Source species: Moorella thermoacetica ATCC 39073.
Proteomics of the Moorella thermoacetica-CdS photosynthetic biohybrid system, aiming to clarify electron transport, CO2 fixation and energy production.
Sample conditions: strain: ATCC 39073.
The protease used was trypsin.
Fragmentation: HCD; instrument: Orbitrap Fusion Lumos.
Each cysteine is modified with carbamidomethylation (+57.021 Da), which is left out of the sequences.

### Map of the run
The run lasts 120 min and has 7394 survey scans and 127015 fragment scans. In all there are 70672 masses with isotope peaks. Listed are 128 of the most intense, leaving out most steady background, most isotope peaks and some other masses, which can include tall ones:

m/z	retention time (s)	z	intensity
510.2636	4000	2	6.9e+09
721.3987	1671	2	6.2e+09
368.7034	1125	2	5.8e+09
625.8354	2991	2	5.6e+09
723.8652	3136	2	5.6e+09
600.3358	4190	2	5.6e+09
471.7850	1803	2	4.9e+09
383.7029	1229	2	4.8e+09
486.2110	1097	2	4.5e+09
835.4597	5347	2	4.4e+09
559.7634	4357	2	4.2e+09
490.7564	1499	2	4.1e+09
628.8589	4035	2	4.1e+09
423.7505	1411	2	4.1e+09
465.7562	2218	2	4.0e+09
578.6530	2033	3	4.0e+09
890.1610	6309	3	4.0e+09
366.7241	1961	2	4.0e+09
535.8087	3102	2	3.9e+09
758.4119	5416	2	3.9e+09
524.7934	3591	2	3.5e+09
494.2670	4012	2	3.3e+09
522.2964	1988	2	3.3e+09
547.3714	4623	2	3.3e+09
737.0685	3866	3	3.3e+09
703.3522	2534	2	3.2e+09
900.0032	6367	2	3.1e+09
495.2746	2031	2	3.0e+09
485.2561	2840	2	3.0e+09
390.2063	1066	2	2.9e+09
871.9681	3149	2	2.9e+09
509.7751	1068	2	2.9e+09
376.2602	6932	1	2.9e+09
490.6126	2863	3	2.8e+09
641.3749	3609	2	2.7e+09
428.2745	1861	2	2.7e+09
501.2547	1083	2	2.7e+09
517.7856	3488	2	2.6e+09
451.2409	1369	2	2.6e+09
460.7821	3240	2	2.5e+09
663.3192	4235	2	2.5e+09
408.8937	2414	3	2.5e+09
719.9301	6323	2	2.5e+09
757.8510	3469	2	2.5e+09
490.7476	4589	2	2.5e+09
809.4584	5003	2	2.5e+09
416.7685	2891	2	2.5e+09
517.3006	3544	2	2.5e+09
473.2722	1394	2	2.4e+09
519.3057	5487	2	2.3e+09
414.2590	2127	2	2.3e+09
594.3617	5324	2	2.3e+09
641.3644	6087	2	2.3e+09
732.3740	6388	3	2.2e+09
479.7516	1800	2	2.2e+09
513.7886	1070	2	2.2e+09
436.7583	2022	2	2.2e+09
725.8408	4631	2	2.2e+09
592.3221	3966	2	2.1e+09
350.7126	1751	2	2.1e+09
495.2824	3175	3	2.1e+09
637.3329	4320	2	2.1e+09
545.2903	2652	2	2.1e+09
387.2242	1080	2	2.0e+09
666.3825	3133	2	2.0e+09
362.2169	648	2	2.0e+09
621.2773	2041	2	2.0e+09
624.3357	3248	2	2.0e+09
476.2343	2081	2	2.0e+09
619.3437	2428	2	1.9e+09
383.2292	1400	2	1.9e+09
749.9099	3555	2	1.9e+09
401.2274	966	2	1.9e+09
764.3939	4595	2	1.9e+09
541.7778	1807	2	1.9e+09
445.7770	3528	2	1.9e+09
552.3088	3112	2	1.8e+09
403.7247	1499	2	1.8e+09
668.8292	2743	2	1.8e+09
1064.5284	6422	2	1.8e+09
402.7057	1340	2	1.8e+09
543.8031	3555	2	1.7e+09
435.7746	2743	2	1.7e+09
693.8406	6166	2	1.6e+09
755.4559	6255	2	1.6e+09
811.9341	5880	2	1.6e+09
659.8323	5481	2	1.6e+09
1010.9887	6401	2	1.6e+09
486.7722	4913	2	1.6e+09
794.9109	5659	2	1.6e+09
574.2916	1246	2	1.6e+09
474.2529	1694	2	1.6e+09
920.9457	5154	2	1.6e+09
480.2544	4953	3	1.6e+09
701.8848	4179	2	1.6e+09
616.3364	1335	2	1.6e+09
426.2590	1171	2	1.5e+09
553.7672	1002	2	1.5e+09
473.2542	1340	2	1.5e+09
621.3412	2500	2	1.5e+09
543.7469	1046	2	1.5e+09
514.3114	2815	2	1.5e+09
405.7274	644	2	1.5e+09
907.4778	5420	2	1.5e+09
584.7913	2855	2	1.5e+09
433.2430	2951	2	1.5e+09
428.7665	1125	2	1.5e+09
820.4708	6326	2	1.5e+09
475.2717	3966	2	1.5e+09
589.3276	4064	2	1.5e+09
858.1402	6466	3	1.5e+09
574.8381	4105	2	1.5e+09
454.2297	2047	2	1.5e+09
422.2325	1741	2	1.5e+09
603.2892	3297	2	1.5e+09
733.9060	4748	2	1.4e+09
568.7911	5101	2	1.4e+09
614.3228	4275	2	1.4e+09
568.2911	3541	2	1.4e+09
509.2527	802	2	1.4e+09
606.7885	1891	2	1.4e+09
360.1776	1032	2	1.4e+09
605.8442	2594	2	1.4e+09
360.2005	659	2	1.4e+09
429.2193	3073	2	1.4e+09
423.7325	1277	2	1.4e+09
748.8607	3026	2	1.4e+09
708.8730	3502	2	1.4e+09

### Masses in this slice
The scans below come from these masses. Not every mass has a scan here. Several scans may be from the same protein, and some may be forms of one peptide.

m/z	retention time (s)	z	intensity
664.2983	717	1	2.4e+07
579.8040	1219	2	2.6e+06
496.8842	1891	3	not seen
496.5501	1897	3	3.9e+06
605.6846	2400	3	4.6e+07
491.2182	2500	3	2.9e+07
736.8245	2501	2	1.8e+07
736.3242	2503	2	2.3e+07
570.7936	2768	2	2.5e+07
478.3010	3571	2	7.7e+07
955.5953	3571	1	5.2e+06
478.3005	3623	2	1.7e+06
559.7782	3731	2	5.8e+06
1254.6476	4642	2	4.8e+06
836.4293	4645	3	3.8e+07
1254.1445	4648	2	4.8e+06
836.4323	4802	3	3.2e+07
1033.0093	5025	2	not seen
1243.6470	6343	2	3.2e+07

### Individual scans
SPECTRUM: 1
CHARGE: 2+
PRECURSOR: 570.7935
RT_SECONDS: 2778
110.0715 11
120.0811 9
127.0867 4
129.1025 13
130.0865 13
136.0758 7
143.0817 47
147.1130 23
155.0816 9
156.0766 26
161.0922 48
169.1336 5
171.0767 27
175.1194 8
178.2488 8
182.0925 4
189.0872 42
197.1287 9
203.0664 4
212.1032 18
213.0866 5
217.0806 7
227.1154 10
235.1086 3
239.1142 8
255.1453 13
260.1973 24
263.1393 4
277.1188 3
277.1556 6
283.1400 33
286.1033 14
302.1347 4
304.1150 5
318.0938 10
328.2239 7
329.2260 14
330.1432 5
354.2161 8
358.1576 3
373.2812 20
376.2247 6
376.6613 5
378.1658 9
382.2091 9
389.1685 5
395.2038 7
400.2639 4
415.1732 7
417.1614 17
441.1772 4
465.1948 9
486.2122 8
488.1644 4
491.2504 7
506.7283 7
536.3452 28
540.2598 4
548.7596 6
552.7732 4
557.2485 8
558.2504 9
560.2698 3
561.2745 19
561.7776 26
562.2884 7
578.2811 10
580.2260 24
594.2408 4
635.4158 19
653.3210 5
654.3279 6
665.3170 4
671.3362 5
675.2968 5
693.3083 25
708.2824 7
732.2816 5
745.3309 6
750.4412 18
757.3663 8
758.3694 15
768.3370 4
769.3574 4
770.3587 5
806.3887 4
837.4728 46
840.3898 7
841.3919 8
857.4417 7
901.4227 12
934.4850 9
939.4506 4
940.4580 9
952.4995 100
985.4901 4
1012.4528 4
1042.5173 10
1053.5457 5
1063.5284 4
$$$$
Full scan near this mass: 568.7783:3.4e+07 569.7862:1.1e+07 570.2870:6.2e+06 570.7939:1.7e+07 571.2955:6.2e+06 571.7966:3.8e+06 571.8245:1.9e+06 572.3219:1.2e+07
First choice: STDSDVYLIK
Chance of being right: 99%
Source protein: SLH domain-containing protein (Moth_2145, Q2RGK4)
Peak identities:
- y1, 147.11
- y2, 260.20
- y3, 373.28
- y4, 536.35
- y5, 635.42
- y6, 750.44
- y7, 837.47
- y8, 952.50
- y9, 1053.55
- b2, 189.09
- b3, 304.12
- y1-H2O, 129.10
- y1-NH3, 130.09
- y8-H2O, 934.49
- b2-H2O, 171.08
- b3-H2O, 286.10
- b5-H2O, 488.16
- a2, 161.09
- internal-DS, 203.07
- internal-TD, 217.08
- internal-VY, 263.14
- internal-YL, 277.16
- internal-SDV, 302.13
- internal-DSD, 318.09
- internal-VYL, 376.22
- internal-DVY, 378.17
- internal-DSDV, 417.16
- internal-DVYL, 491.25
- imm(Y), 136.08

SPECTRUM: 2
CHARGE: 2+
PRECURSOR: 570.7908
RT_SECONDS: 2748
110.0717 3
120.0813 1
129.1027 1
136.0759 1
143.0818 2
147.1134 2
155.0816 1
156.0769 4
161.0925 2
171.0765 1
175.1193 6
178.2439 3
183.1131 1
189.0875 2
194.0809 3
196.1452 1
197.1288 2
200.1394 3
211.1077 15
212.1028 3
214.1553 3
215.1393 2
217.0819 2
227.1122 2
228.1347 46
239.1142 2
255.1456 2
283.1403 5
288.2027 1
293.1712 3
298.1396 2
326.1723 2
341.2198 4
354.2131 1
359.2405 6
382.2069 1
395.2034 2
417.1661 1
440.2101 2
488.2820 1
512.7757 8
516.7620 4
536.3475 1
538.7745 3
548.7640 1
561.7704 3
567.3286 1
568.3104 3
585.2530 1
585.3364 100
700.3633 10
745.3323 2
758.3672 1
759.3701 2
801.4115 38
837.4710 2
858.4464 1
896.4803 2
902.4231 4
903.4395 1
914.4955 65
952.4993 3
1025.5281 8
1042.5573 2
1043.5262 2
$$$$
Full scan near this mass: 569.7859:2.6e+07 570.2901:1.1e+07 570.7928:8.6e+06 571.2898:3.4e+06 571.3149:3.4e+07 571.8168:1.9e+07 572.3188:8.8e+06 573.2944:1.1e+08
The same precursor as scan 1 and at about the same time. Recurring here: that scan's b2, y1, y4, y7 and y8.
First choice: STDSDVYLIK
Chance of being right: 90%
Source protein: SLH domain-containing protein (Moth_2145, Q2RGK4)
Peak identities:
- y1, 147.11
- y4, 536.35
- y7, 837.47
- y8, 952.50
- b2, 189.09
- y1-H2O, 129.10
- b2-H2O, 171.08
- a2, 161.09
- imm(Y), 136.08
Apparently also in the isolation window: VQITDPEALR, charge 2, m/z 571.31; its peaks: y1 175.12, b2 228.13, y2 288.20, b3 341.22, y3 359.24, y4 488.28, y5 585.34, y6 700.36, y7 801.41, y8 914.50, y9 1042.56

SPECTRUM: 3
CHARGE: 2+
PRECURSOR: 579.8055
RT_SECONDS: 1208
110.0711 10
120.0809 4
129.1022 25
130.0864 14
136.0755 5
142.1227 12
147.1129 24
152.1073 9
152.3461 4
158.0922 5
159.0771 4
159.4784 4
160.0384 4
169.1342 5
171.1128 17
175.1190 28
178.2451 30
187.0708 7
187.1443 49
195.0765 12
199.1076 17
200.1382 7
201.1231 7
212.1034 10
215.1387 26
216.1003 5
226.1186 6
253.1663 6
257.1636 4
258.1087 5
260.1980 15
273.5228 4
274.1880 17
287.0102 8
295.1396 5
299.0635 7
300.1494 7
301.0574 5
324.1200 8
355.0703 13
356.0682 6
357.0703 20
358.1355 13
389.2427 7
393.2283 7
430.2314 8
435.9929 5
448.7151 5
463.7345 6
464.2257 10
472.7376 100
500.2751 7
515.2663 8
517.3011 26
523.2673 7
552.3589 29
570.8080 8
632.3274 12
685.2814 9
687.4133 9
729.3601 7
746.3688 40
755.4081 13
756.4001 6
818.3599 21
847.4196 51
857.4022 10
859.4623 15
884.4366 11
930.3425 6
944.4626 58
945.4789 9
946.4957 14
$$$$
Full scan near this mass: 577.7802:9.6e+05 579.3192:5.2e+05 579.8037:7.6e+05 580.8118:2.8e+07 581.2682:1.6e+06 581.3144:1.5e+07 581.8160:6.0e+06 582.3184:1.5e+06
First choice: LTPTNN[+0.9840]QELK
Chance of being right: 95%
Source protein: SLH domain-containing protein (Moth_2145, Q2RGK4)
Peak identities:
- y1, 147.11
- y2, 260.20
- y3, 389.24
- y4, 517.30
- y5, 632.33
- y6, 746.37
- y7, 847.42
- y8, 944.46
- y8²⁺, 472.74
- y9²⁺, 523.27
- b2, 215.14
- y1-H2O, 129.10
- y1-NH3, 130.09
- y4-NH3, 500.28
- y8-H2O²⁺, 463.73
- y8-NH3²⁺, 464.23
- a2, 187.14
- prec-H2O²⁺, 570.81
- internal-TP-CO, 171.11
- internal-TP, 199.11
- internal-TN, 216.10
- internal-QE, 258.11
- internal-NN[+0.9840]Q, 358.14
- internal-PTNN[+0.9840]QE, 685.28

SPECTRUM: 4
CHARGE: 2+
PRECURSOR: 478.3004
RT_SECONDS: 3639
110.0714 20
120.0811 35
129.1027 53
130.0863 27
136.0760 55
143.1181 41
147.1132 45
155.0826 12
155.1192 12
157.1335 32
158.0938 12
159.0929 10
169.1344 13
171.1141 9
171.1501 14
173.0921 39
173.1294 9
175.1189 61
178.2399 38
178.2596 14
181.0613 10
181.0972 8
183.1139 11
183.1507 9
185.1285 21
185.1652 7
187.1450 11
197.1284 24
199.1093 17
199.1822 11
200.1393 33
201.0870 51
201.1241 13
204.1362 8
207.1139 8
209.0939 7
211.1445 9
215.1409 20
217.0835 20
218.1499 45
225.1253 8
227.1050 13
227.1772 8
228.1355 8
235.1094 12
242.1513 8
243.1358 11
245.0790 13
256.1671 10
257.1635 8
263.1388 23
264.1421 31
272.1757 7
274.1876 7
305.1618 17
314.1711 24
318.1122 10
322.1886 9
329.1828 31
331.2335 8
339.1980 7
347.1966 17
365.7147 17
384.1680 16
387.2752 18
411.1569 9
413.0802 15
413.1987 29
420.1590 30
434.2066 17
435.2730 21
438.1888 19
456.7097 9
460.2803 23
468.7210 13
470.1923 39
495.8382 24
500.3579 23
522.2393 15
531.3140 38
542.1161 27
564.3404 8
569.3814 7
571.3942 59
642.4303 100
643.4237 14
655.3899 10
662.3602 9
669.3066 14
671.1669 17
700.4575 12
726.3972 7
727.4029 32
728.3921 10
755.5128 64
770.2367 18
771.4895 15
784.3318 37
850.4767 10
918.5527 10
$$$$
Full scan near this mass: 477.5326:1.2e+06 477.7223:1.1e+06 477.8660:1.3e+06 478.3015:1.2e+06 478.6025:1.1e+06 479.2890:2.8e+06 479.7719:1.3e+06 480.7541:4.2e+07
First choice: AEIAAILVR
Chance of being right: 99%
Source protein: SLH domain-containing protein (Moth_2145, Q2RGK4)
Peak identities:
- y1, 175.12
- y2, 274.19
- y3, 387.28
- y4, 500.36
- y5, 571.39
- y6, 642.43
- y7, 755.51
- b2, 201.09
- b3, 314.17
- y1-NH3, 158.09
- y2-NH3, 257.16
- a2, 173.09
- internal-IAA, 256.17

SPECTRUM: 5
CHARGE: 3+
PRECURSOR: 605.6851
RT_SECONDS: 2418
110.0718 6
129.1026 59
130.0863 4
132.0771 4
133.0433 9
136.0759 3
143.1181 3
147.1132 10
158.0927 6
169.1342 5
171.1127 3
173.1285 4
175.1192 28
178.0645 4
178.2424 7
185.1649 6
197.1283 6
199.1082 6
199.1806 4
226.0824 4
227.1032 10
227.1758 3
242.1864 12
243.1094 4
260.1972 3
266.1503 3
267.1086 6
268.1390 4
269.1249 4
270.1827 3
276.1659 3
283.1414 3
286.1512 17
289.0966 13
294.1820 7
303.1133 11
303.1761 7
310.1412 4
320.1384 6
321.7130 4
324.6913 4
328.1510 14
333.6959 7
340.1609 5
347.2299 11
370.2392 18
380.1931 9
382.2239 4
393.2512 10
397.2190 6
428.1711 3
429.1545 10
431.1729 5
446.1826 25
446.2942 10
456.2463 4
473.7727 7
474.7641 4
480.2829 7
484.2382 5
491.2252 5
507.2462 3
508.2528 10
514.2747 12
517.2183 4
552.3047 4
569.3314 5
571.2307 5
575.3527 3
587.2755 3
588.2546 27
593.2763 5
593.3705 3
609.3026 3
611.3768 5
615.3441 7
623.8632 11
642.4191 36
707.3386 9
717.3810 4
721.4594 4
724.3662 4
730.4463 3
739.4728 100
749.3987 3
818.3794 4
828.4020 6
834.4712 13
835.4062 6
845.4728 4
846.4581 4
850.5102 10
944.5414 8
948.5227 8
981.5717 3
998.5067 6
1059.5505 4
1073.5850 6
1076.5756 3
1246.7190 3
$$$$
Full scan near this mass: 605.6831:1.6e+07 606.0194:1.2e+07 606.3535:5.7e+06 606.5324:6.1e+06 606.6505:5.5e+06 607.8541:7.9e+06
First choice: LKPETPPANQPPVVSLK
Chance of being right: 99%
Source protein: SLH domain-containing protein (Moth_2145, Q2RGK4)
Peak identities:
- y1, 147.11
- y2, 260.20
- y3, 347.23
- y4, 446.29
- y6, 642.42
- y6²⁺, 321.71
- y7, 739.47
- y7²⁺, 370.24
- y9, 981.57
- y12, 1246.72
- y12²⁺, 623.86
- b2, 242.19
- b5, 569.33
- b6²⁺, 333.70
- b7²⁺, 382.22
- b8, 834.47
- b9, 948.52
- b9²⁺, 474.76
- b10, 1076.58
- y1-H2O, 129.10
- y1-NH3, 130.09
- y7-H2O, 721.46
- y8-NH3, 850.51
- y12-NH3²⁺, 615.34
- b5-NH3, 552.30
- b5-H2O²⁺, 276.17
- b6-H2O²⁺, 324.69
- b10-NH3, 1059.55
- internal-PPA, 266.15
- internal-PAN, 283.14
- internal-PPV, 294.18
- internal-PET-H2O, 310.14
- internal-PET, 328.15
- internal-NQP, 340.16
- internal-PPAN, 380.19
- internal-PPVV, 393.25
- internal-KPET, 456.25
- internal-PPVVS, 480.28
- internal-PPANQ, 508.25
- internal-PPVVSL, 593.37
Apparently also in the isolation window: HEVDILVETR, charge 2, m/z 605.83; its peaks: y1 175.12, b2 267.11, y6 730.45, y7 845.47, y8 944.54, y9 1073.59

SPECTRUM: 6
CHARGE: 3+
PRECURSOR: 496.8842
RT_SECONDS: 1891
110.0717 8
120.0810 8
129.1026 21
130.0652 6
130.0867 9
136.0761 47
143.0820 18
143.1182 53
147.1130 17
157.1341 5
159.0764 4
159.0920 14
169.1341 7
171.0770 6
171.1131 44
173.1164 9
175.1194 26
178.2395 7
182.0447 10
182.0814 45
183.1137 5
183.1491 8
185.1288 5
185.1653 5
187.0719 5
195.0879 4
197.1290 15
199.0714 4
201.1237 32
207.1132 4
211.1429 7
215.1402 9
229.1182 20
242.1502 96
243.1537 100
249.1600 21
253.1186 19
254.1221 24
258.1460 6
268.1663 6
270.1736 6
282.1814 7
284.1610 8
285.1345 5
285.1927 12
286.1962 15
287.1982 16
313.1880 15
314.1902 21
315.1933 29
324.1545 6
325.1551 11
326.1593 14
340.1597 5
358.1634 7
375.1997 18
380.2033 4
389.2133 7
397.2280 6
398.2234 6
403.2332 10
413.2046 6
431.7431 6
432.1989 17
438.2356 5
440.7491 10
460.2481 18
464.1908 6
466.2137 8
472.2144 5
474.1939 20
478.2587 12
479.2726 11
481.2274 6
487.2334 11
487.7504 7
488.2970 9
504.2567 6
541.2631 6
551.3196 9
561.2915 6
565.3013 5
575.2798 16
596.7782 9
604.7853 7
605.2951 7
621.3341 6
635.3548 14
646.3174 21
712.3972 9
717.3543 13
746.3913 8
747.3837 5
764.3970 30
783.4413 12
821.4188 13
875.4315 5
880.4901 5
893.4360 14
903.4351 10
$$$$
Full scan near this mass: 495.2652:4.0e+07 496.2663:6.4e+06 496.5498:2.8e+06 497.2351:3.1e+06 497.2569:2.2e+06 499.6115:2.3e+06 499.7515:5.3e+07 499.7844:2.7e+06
First choice: DM[+15.9949]QGHWAADAVDR selected as M+1
Chance of being right: 90%
Source protein: SLH domain-containing protein (Moth_2145, Q2RGK4)
Peak identities:
- y1, 175.12
- y3, 389.21
- y4, 460.25
- y5, 575.28
- y6, 646.32
- y7, 717.35
- y8, 903.44
- b2-CH4SO, 199.07
- imm(H), 110.07
- imm(W), 159.09

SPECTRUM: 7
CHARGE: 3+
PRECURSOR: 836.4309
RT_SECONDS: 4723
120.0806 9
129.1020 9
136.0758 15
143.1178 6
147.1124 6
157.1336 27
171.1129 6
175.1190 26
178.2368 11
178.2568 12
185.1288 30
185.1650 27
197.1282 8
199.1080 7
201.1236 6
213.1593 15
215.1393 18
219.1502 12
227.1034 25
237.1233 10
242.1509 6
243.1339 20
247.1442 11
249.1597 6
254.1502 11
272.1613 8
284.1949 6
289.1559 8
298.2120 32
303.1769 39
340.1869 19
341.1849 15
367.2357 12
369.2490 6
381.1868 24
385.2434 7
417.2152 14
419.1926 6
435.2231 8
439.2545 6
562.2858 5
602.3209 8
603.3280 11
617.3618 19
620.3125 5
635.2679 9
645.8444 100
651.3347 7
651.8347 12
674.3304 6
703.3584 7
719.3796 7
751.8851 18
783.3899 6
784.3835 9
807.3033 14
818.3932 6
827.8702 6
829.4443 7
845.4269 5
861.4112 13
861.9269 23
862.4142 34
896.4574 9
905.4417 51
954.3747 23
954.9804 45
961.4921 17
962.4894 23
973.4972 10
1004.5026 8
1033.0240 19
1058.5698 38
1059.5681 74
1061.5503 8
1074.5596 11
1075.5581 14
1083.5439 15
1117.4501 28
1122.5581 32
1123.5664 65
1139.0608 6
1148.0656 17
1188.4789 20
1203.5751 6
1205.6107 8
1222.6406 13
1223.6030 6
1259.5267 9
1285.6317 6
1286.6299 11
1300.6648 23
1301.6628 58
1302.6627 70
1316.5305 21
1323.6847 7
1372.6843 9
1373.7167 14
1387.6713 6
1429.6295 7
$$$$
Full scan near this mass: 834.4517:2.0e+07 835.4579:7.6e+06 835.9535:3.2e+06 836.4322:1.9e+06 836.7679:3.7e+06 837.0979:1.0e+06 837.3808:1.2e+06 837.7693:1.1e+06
First choice: LVETGVVSGYPDGTFRPDLEVTR
Chance of being right: 99%
Source protein: SLH domain-containing protein (Moth_2145, Q2RGK4)
Peak identities:
- y1, 175.12
- y5, 617.36
- y7, 829.44
- y11²⁺, 645.84
- y12²⁺, 703.36
- y13²⁺, 751.89
- y15²⁺, 861.93
- y16²⁺, 905.44
- y17²⁺, 954.98
- y18²⁺, 1004.50
- y19²⁺, 1033.02
- y20²⁺, 1083.54
- y21²⁺, 1148.07
- b2, 213.16
- y21-H2O²⁺, 1139.06
- a2, 185.17
- internal-PDGTFR, 674.33
- imm(F), 120.08
- imm(Y), 136.08
Apparently also in the isolation window: IELGAAYFGDTDEDR, charge 2, m/z 836.38; its peaks: b2 243.13, y5 635.27, y8 954.37, y9 1117.45, y10 1188.48, y11 1259.53, y13 1429.63

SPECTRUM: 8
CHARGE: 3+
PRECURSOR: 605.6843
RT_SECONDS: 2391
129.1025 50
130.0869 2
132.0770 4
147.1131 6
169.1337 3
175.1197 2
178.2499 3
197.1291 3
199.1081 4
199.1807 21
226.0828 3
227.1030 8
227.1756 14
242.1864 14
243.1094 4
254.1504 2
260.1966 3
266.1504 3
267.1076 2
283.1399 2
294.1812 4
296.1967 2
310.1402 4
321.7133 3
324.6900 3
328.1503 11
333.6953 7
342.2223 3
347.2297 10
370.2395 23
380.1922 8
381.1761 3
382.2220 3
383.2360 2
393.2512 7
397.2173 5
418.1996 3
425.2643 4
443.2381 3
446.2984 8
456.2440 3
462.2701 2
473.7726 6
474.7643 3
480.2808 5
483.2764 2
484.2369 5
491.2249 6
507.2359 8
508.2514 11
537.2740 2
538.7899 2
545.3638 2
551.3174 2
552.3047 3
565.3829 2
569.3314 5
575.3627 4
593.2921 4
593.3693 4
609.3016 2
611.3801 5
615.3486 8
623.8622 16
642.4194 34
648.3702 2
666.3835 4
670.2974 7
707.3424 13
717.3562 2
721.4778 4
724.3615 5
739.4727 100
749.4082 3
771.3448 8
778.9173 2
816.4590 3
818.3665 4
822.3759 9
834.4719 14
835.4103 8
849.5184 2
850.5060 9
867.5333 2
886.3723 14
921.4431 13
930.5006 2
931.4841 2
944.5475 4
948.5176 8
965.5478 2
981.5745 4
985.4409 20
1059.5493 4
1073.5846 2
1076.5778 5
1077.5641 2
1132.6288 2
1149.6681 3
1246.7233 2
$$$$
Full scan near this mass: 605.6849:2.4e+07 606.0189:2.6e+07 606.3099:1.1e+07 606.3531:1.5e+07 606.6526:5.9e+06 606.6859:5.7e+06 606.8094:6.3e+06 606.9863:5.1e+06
Same precursor as scan 5 and at about the same time. Shared peaks include scan 5's y4, y6, y6²⁺, y7, y7²⁺, y9, y12 and y12²⁺.
First choice: LKPETPPANQPPVVSLK
Chance of being right: 99%
Source protein: SLH domain-containing protein (Moth_2145, Q2RGK4)
Peak identities:
- y1, 147.11
- y2, 260.20
- y3, 347.23
- y4, 446.30
- y5, 545.36
- y6, 642.42
- y6²⁺, 321.71
- y7, 739.47
- y7²⁺, 370.24
- y8, 867.53
- y9, 981.57
- y11, 1149.67
- y12, 1246.72
- y12²⁺, 623.86
- b2, 242.19
- b5, 569.33
- b6, 666.38
- b6²⁺, 333.70
- b7²⁺, 382.22
- b8, 834.47
- b9, 948.52
- b9²⁺, 474.76
- b10, 1076.58
- b10²⁺, 538.79
- y1-H2O, 129.10
- y1-NH3, 130.09
- y8-H2O, 849.52
- y8-NH3, 850.51
- y8-H2O²⁺, 425.26
- y11-NH3, 1132.63
- y12-NH3²⁺, 615.35
- y15-NH3²⁺, 778.92
- b5-H2O, 551.32
- b5-NH3, 552.30
- b6-H2O, 648.37
- b6-H2O²⁺, 324.69
- b8-H2O, 816.46
- b9-H2O, 930.50
- b9-NH3, 931.48
- b10-NH3, 1059.55
- internal-PV-CO, 169.13
- internal-PV, 197.13
- internal-TP, 199.11
- internal-PE, 227.10
- internal-NQ, 243.11
- internal-PPA, 266.15
- internal-PAN, 283.14
- internal-PPV, 294.18
- internal-PVV, 296.20
- internal-PET-H2O, 310.14
- internal-PET, 328.15
- internal-PPAN, 380.19
- internal-PPVV, 393.25
- internal-KPET, 456.24
- internal-PPVVS, 480.28
- internal-PPANQ, 508.25
- internal-PETPPA, 593.29
- internal-PPVVSL, 593.37
Apparently also in the isolation window: LIVDTYGGM[+15.9949]AR, charge 2, m/z 606.31; its peaks: y1 175.12, b2 227.18, y5 507.24, y6 670.30, y7 771.34, y8 886.37, y9 985.44

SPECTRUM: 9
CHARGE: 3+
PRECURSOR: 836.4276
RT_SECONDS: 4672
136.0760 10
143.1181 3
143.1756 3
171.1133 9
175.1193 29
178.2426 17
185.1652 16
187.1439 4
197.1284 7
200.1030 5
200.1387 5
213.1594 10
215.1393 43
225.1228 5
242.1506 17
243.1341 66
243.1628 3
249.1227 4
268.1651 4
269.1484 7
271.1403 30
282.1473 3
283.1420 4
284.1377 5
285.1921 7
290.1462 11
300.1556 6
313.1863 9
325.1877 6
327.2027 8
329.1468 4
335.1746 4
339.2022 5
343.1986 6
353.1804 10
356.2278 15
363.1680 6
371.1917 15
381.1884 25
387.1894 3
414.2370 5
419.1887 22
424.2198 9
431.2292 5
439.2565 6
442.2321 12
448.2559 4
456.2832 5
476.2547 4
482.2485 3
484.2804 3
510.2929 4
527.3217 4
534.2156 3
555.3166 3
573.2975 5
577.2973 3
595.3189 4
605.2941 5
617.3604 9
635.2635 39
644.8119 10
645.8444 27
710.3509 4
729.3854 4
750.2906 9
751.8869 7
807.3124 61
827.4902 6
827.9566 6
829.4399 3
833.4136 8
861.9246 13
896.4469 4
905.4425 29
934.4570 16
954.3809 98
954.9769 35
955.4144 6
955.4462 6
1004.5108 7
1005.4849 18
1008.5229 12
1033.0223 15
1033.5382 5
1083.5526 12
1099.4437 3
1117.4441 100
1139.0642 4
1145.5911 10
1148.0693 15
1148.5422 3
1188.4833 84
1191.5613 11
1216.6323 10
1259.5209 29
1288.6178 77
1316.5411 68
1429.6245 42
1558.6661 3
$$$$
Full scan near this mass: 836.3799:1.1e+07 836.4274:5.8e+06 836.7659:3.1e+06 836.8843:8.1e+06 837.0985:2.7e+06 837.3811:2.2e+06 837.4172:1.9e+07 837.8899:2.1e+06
Same precursor as scan 7. Shared peaks include scan 7's y13²⁺, y15²⁺, y16²⁺, y17²⁺, y18²⁺, y19²⁺, y20²⁺ and y21²⁺.
First choice: LVETGVVSGYPDGTFRPDLEVTR
Chance of being right: 99%
Source protein: SLH domain-containing protein (Moth_2145, Q2RGK4)
Peak identities:
- y1, 175.12
- y5, 617.36
- y7, 829.44
- y11²⁺, 645.84
- y13²⁺, 751.89
- y14²⁺, 833.41
- y15²⁺, 861.92
- y16²⁺, 905.44
- y17²⁺, 954.98
- y18²⁺, 1004.51
- y19²⁺, 1033.02
- y20²⁺, 1083.55
- y21²⁺, 1148.07
- b2, 213.16
- y10-NH3, 1216.63
- y16-H2O²⁺, 896.45
- y21-H2O²⁺, 1139.06
- a2, 185.17
- imm(Y), 136.08
Apparently also in the isolation window: IELGAAYFGDTDEDR, charge 2, m/z 836.38; its peaks: b2 243.13, y2 290.15, y3 419.19, b5 484.28, y4 534.22, b6 555.32, y5 635.26, y6 750.29, y7 807.31, y8 954.38, y9 1117.44, y10 1188.48, y11 1259.52, y12 1316.54, y13 1429.62, y14 1558.67

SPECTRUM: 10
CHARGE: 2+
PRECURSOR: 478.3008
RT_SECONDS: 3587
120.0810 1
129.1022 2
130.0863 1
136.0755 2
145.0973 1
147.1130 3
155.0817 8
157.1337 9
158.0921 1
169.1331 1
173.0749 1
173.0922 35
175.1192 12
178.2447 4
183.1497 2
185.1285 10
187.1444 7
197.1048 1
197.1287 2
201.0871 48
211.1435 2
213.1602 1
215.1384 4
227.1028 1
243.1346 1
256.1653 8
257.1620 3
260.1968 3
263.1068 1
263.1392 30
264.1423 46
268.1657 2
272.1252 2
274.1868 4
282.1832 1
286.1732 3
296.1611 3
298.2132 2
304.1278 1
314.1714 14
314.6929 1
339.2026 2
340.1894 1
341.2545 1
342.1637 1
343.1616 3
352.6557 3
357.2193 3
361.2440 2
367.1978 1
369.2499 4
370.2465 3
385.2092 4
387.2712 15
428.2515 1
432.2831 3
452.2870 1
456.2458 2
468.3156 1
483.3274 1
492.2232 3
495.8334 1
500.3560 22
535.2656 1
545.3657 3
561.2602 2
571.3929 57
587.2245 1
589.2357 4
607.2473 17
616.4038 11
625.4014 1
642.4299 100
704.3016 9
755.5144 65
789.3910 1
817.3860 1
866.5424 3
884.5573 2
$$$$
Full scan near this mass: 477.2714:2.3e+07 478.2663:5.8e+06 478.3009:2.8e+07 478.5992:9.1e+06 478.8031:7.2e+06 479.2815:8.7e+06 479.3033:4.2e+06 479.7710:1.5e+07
Same precursor as scan 4. Recurring here: that scan's b3, y1, y2, y3, y4, y5, y6 and y7.
First choice: AEIAAILVR
Chance of being right: 99%
Source protein: SLH domain-containing protein (Moth_2145, Q2RGK4)
Peak identities:
- y1, 175.12
- y2, 274.19
- y3, 387.27
- y4, 500.36
- y5, 571.39
- y6, 642.43
- y7, 755.51
- y8, 884.56
- b2, 201.09
- b3, 314.17
- b4, 385.21
- b5, 456.25
- y1-NH3, 158.09
- y2-NH3, 257.16
- y3-NH3, 370.25
- y4-NH3, 483.33
- y6-NH3, 625.40
- y8-H2O, 866.54
- b3-H2O, 296.16
- b4-H2O, 367.20
- a2, 173.09
- a3, 286.17
- a5, 428.25
- internal-IA-CO, 157.13
- internal-IA, 185.13
- internal-LV, 213.16
- internal-EI-CO, 215.14
- internal-EI, 243.13
- internal-IAA, 256.17
- internal-AIL, 298.21
- internal-IAAI, 369.25
Apparently also in the isolation window: GRYDDPIAIATLK, charge 3, m/z 478.27; its peaks: y1 147.11, y2 260.20, y3 361.24, y4 432.28, b4 492.22, y5 545.37, b5 607.25, y6 616.40, b6 704.30, b7 817.39

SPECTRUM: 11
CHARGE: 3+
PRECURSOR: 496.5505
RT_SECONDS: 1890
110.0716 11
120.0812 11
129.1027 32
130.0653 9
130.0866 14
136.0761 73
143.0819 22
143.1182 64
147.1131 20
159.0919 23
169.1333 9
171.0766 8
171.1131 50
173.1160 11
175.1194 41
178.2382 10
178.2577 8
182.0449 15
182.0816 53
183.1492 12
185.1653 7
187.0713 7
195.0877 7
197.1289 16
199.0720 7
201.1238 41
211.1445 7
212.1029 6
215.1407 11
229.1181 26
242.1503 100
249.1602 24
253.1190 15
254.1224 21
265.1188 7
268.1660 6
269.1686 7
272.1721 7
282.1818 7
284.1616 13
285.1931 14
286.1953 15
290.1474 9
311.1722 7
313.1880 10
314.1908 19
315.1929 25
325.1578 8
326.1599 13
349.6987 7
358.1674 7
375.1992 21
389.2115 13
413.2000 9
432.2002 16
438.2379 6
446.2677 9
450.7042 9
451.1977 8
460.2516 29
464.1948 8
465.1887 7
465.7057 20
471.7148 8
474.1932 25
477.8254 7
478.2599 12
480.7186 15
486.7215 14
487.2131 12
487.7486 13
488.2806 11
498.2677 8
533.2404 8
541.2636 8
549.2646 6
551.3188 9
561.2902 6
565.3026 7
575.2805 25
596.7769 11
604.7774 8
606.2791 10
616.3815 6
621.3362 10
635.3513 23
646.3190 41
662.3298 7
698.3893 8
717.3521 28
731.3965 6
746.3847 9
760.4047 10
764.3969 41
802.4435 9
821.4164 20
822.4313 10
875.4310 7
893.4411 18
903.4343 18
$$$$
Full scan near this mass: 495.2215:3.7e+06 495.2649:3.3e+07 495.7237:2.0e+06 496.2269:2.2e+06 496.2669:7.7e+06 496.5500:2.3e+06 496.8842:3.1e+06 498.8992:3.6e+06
First choice: DM[+15.9949]QGHWAADAVDR
Chance of being right: 99%
Source protein: SLH domain-containing protein (Moth_2145, Q2RGK4)
Peak identities:
- y1, 175.12
- y2, 290.15
- y3, 389.21
- y4, 460.25
- y5, 575.28
- y6, 646.32
- y7, 717.35
- y8, 903.43
- y10²⁺, 549.26
- y11-NH3²⁺, 604.78
- b2-CH4SO, 199.07
- imm(H), 110.07
- imm(W), 159.09

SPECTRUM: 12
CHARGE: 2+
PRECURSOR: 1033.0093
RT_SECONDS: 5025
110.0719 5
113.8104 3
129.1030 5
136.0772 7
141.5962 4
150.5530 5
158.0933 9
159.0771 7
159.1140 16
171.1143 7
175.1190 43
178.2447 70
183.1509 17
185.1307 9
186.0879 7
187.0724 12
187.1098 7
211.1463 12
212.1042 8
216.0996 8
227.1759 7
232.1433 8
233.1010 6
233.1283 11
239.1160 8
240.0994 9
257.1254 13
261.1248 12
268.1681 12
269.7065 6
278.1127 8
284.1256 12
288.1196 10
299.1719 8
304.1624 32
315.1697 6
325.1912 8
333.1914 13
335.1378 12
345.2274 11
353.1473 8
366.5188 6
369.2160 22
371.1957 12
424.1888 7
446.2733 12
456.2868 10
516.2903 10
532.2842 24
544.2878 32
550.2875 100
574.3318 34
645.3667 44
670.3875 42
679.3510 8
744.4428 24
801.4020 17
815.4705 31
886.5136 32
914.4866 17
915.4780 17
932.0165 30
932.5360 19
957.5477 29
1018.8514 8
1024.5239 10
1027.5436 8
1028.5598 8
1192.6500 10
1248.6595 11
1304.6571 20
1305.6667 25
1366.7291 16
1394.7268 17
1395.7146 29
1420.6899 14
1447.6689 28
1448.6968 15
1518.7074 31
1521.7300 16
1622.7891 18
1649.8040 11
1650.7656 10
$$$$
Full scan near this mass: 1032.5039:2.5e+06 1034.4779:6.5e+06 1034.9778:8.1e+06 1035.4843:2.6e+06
First choice: SVQQTTDGGYIIAGYTFSR selected as M+1
Chance of being right: 70%
Source protein: SLH domain-containing protein (Moth_2145, Q2RGK4), if the peptide is right
Peak identities:
- y1, 175.12
- y7, 801.40
- y8, 914.49
- y9, 1027.54
- y12, 1304.66
- b2, 187.11
- b3, 315.17
- b5, 544.29
- y1-NH3, 158.09
- a2, 159.11
- imm(Y), 136.08
- y12 iso1, 1305.67

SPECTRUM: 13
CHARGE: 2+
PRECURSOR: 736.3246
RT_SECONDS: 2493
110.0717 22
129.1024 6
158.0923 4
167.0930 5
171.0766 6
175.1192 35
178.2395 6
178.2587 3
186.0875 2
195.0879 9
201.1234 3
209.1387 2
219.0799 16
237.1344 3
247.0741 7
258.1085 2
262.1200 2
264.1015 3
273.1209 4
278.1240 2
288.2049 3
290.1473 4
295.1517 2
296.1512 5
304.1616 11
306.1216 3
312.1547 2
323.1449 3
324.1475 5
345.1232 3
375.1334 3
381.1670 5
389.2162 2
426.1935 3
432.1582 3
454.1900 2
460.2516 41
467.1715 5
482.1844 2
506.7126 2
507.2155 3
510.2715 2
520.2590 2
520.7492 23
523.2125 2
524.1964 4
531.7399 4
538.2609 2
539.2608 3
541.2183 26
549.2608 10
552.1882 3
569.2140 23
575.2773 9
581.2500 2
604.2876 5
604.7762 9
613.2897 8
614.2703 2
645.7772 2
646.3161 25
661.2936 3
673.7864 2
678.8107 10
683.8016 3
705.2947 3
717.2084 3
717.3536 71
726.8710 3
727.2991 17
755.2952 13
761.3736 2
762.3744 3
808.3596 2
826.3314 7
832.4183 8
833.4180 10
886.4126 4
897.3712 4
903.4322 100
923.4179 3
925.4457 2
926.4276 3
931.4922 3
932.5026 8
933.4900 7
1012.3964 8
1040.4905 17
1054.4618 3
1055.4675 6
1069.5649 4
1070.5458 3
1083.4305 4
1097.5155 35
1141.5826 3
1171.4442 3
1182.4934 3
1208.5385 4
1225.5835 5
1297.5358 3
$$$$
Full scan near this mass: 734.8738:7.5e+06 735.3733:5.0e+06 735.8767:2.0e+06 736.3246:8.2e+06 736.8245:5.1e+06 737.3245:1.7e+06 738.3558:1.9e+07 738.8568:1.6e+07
Against scan 11, the neutral mass is about 16.00 Da lighter. Shared peaks include that scan's y2, y3, y4, y5, y6, y7, y8 and y10²⁺.
First choice: DMQGHWAADAVDR
Chance of being right: 99%
Source protein: SLH domain-containing protein (Moth_2145, Q2RGK4)
Peak identities:
- y1, 175.12
- y2, 290.15
- y3, 389.22
- y4, 460.25
- y5, 575.28
- y6, 646.32
- y7, 717.35
- y8, 903.43
- y9, 1040.49
- y9²⁺, 520.75
- y10, 1097.52
- y10²⁺, 549.26
- y11, 1225.58
- y11²⁺, 613.29
- y12²⁺, 678.81
- b2, 247.07
- b3, 375.13
- b4, 432.16
- b5, 569.21
- b6, 755.30
- b7, 826.33
- b8, 897.37
- b9, 1012.40
- b10, 1083.43
- b11, 1182.49
- b12, 1297.54
- y1-NH3, 158.09
- y2-NH3, 273.12
- y8-NH3, 886.41
- y11-NH3, 1208.54
- y11-H2O²⁺, 604.29
- y11-NH3²⁺, 604.78
- b5-NH3, 552.19
- a2, 219.08
- a5, 541.22
- a6, 727.30
- internal-GH-CO, 167.09
- internal-QG, 186.09
- internal-GH, 195.09
- internal-AAD, 258.11
- internal-HW-CO, 296.15
- internal-QGH, 323.14
- internal-HW, 324.15
- internal-GHW, 381.17
- internal-MQGH, 454.19
- imm(H), 110.07

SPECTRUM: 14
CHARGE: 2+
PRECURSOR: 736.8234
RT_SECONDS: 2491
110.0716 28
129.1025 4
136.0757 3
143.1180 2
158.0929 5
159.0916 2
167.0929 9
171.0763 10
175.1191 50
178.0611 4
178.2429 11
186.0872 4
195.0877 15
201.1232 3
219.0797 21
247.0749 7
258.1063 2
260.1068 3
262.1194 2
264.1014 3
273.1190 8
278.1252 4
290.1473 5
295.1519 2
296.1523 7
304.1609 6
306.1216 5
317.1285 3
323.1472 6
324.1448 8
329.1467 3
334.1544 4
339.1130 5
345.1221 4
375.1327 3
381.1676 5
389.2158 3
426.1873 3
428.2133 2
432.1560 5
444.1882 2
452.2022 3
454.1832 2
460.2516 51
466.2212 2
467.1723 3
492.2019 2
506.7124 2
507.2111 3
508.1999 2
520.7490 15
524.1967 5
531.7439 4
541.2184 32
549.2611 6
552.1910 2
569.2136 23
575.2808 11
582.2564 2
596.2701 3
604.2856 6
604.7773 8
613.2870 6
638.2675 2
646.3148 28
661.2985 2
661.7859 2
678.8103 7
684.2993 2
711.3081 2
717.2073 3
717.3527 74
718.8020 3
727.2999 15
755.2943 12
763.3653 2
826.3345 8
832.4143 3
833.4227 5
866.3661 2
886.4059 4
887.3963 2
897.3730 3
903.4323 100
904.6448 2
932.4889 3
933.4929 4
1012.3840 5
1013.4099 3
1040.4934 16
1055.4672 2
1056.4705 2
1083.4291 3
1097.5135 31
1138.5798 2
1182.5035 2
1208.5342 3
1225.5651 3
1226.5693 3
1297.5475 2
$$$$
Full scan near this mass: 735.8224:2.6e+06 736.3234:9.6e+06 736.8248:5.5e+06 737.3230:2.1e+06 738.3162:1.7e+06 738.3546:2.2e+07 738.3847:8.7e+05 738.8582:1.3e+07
First choice: DMQGHWAADAVDR selected as M+1
Chance of being right: 99%
Source protein: SLH domain-containing protein (Moth_2145, Q2RGK4)
Peak identities:
- y1, 175.12
- y2, 290.15
- y3, 389.22
- y4, 460.25
- y5, 575.28
- y6, 646.31
- y7, 717.35
- y8, 903.43
- y9, 1040.49
- y9²⁺, 520.75
- y10, 1097.51
- y10²⁺, 549.26
- y11, 1225.57
- y11²⁺, 613.29
- y12²⁺, 678.81
- b2, 247.07
- b3, 375.13
- b4, 432.16
- b5, 569.21
- b6, 755.29
- b7, 826.33
- b8, 897.37
- b9, 1012.38
- b10, 1083.43
- b11, 1182.50
- y1-NH3, 158.09
- y2-NH3, 273.12
- y8-NH3, 886.41
- y11-NH3, 1208.53
- y11-H2O²⁺, 604.29
- y11-NH3²⁺, 604.78
- b5-NH3, 552.19
- a2, 219.08
- a5, 541.22
- a6, 727.30
- internal-GH-CO, 167.09
- internal-QG, 186.09
- internal-GH, 195.09
- internal-AAD, 258.11
- internal-MQ, 260.11
- internal-HW-CO, 296.15
- internal-MQG, 317.13
- internal-QGH, 323.15
- internal-HW, 324.14
- internal-AADA, 329.15
- internal-GHW, 381.17
- internal-WAAD, 444.19
- internal-GHWA, 452.20
- internal-HWAA, 466.22
- imm(H), 110.07
- imm(W), 159.09
- y11 iso1, 1226.57

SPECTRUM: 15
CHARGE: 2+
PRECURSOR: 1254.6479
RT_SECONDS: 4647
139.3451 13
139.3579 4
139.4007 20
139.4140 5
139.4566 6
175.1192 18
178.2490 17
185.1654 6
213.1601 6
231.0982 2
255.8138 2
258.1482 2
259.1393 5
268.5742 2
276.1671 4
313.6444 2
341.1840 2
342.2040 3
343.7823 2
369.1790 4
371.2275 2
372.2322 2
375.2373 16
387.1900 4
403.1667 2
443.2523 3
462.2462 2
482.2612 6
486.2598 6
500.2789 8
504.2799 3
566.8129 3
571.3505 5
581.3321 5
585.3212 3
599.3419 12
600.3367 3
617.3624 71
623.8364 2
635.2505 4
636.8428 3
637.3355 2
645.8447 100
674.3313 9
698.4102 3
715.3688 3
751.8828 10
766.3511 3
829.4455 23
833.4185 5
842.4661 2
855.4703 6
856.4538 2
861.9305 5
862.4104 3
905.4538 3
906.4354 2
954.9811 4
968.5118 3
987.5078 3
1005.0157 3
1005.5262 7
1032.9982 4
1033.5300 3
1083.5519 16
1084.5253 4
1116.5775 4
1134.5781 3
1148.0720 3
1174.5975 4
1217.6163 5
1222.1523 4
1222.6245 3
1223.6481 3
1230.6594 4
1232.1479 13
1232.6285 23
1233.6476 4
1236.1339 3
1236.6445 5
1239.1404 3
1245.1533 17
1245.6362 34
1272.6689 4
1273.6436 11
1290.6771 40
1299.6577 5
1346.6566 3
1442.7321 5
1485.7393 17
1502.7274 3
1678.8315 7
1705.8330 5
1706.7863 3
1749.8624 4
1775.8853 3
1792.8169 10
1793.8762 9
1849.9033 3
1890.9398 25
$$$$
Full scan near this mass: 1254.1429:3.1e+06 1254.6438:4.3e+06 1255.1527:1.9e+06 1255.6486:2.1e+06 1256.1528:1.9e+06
First choice: LVETGVVSGYPDGTFRPDLEVTR selected as M+1
Chance of being right: 99%
Source protein: SLH domain-containing protein (Moth_2145, Q2RGK4)
Peak identities:
- y1, 175.12
- y2, 276.17
- y3, 375.24
- y4, 504.28
- y5, 617.36
- y7, 829.45
- y10, 1233.65
- y11, 1290.68
- y11²⁺, 645.84
- y13²⁺, 751.88
- y14²⁺, 833.42
- y15²⁺, 861.93
- y16²⁺, 905.45
- y17²⁺, 954.98
- y20²⁺, 1083.55
- y21²⁺, 1148.07
- b2, 213.16
- b3, 342.20
- b4, 443.25
- b5, 500.28
- b6, 599.34
- b7, 698.41
- b9, 842.47
- b10, 1005.53
- b12, 1217.62
- b16, 1678.83
- b17, 1775.89
- b18, 1890.94
- b21²⁺, 1116.58
- y2-NH3, 259.14
- y4-H2O, 486.26
- y5-NH3, 600.34
- y6-NH3, 715.37
- y8-NH3, 968.51
- y11-H2O, 1272.67
- y11-NH3, 1273.64
- y11-H2O²⁺, 636.84
- y11-NH3²⁺, 637.34
- y13-NH3, 1485.74
- y15-NH3, 1705.83
- b5-H2O, 482.26
- b6-H2O, 581.33
- b10-H2O, 987.51
- a2, 185.17
- a6, 571.35
- prec-H2O²⁺, 1245.15
- prec-NH3²⁺, 1245.64
- internal-ET, 231.10
- internal-TGV, 258.15
- internal-VETG, 387.19
- internal-GTFR, 462.25
- internal-PDGTFR, 674.33

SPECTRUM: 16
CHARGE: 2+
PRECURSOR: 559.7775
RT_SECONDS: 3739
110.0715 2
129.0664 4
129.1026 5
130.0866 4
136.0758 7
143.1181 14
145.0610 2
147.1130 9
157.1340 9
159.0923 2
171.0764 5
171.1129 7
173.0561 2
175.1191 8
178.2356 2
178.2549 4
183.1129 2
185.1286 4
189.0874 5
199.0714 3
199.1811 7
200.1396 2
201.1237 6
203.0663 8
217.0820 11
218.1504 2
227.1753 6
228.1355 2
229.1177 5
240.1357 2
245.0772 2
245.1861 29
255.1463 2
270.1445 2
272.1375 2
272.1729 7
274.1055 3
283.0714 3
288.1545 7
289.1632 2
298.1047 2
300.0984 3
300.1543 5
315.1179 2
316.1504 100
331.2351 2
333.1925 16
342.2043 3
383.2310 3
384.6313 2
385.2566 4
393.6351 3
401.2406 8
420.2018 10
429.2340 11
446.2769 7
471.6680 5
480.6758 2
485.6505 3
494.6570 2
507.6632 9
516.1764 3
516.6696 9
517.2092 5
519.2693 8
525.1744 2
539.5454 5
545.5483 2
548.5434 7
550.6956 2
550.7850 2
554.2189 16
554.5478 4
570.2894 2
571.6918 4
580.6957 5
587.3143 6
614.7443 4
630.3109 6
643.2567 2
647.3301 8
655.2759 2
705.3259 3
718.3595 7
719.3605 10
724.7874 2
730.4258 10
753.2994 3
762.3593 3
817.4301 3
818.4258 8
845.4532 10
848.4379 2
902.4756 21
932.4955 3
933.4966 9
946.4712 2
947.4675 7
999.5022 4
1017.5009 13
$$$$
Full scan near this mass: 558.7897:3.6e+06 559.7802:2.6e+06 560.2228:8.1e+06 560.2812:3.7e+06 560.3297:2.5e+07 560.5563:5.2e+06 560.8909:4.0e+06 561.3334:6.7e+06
First choice: TDGDGNLLWK
Chance of being right: 99%
Source protein: SLH domain-containing protein (Moth_2145, Q2RGK4)
Peak identities:
- y1, 147.11
- y2, 333.19
- y3, 446.28
- y6, 730.43
- y7, 845.45
- y8, 902.48
- y9, 1017.50
- b2, 217.08
- b3, 274.11
- y1-H2O, 129.10
- y1-NH3, 130.09
- b2-H2O, 199.07
- b7-H2O, 655.28
- a2, 189.09
- imm(W), 159.09
Apparently also in the isolation window: GIEVMSDLPR, charge 2, m/z 558.79; its peaks: b2 171.11, y1 175.12, y2 272.17, b3 300.15, y3 385.26, y5 587.31, y6 718.36, y7 817.43, y8 946.47

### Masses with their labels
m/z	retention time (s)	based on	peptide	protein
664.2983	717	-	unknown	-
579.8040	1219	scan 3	LTPTNN[+0.9840]QELK	SLH domain-containing protein (Q2RGK4)
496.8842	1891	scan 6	DM[+15.9949]QGHWAADAVDR selected as M+1	SLH domain-containing protein (Q2RGK4)
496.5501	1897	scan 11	DM[+15.9949]QGHWAADAVDR	SLH domain-containing protein (Q2RGK4)
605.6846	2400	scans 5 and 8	LKPETPPANQPPVVSLK	SLH domain-containing protein (Q2RGK4)
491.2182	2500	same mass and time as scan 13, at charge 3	DMQGHWAADAVDR	SLH domain-containing protein (Q2RGK4)
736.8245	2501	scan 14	DMQGHWAADAVDR selected as M+1	SLH domain-containing protein (Q2RGK4)
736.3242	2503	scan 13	DMQGHWAADAVDR	SLH domain-containing protein (Q2RGK4)
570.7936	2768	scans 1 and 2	STDSDVYLIK	SLH domain-containing protein (Q2RGK4)
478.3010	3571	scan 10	AEIAAILVR	SLH domain-containing protein (Q2RGK4)
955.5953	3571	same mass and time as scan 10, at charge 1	AEIAAILVR	SLH domain-containing protein (Q2RGK4)
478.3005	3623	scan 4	AEIAAILVR	SLH domain-containing protein (Q2RGK4)
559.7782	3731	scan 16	TDGDGNLLWK	SLH domain-containing protein (Q2RGK4)
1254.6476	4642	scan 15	LVETGVVSGYPDGTFRPDLEVTR selected as M+1	SLH domain-containing protein (Q2RGK4)
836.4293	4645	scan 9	LVETGVVSGYPDGTFRPDLEVTR	SLH domain-containing protein (Q2RGK4)
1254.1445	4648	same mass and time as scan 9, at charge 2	LVETGVVSGYPDGTFRPDLEVTR	SLH domain-containing protein (Q2RGK4)
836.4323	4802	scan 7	LVETGVVSGYPDGTFRPDLEVTR	SLH domain-containing protein (Q2RGK4)
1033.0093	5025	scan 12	SVQQTTDGGYIIAGYTFSR selected as M+1 (uncertain)	SLH domain-containing protein (Q2RGK4), if the peptide is right
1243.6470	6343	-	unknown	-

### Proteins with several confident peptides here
- Scans 1, 2, 3, 4, 5, 6, 7, 8, 9, 10, 11, 13, 14, 15 and 16: 7 peptides of SLH domain-containing protein (Moth_2145, Q2RGK4). These scans cover residues 383-392, 420-491 and 495-504 of its 629 residues. Scan 12 may belong here too.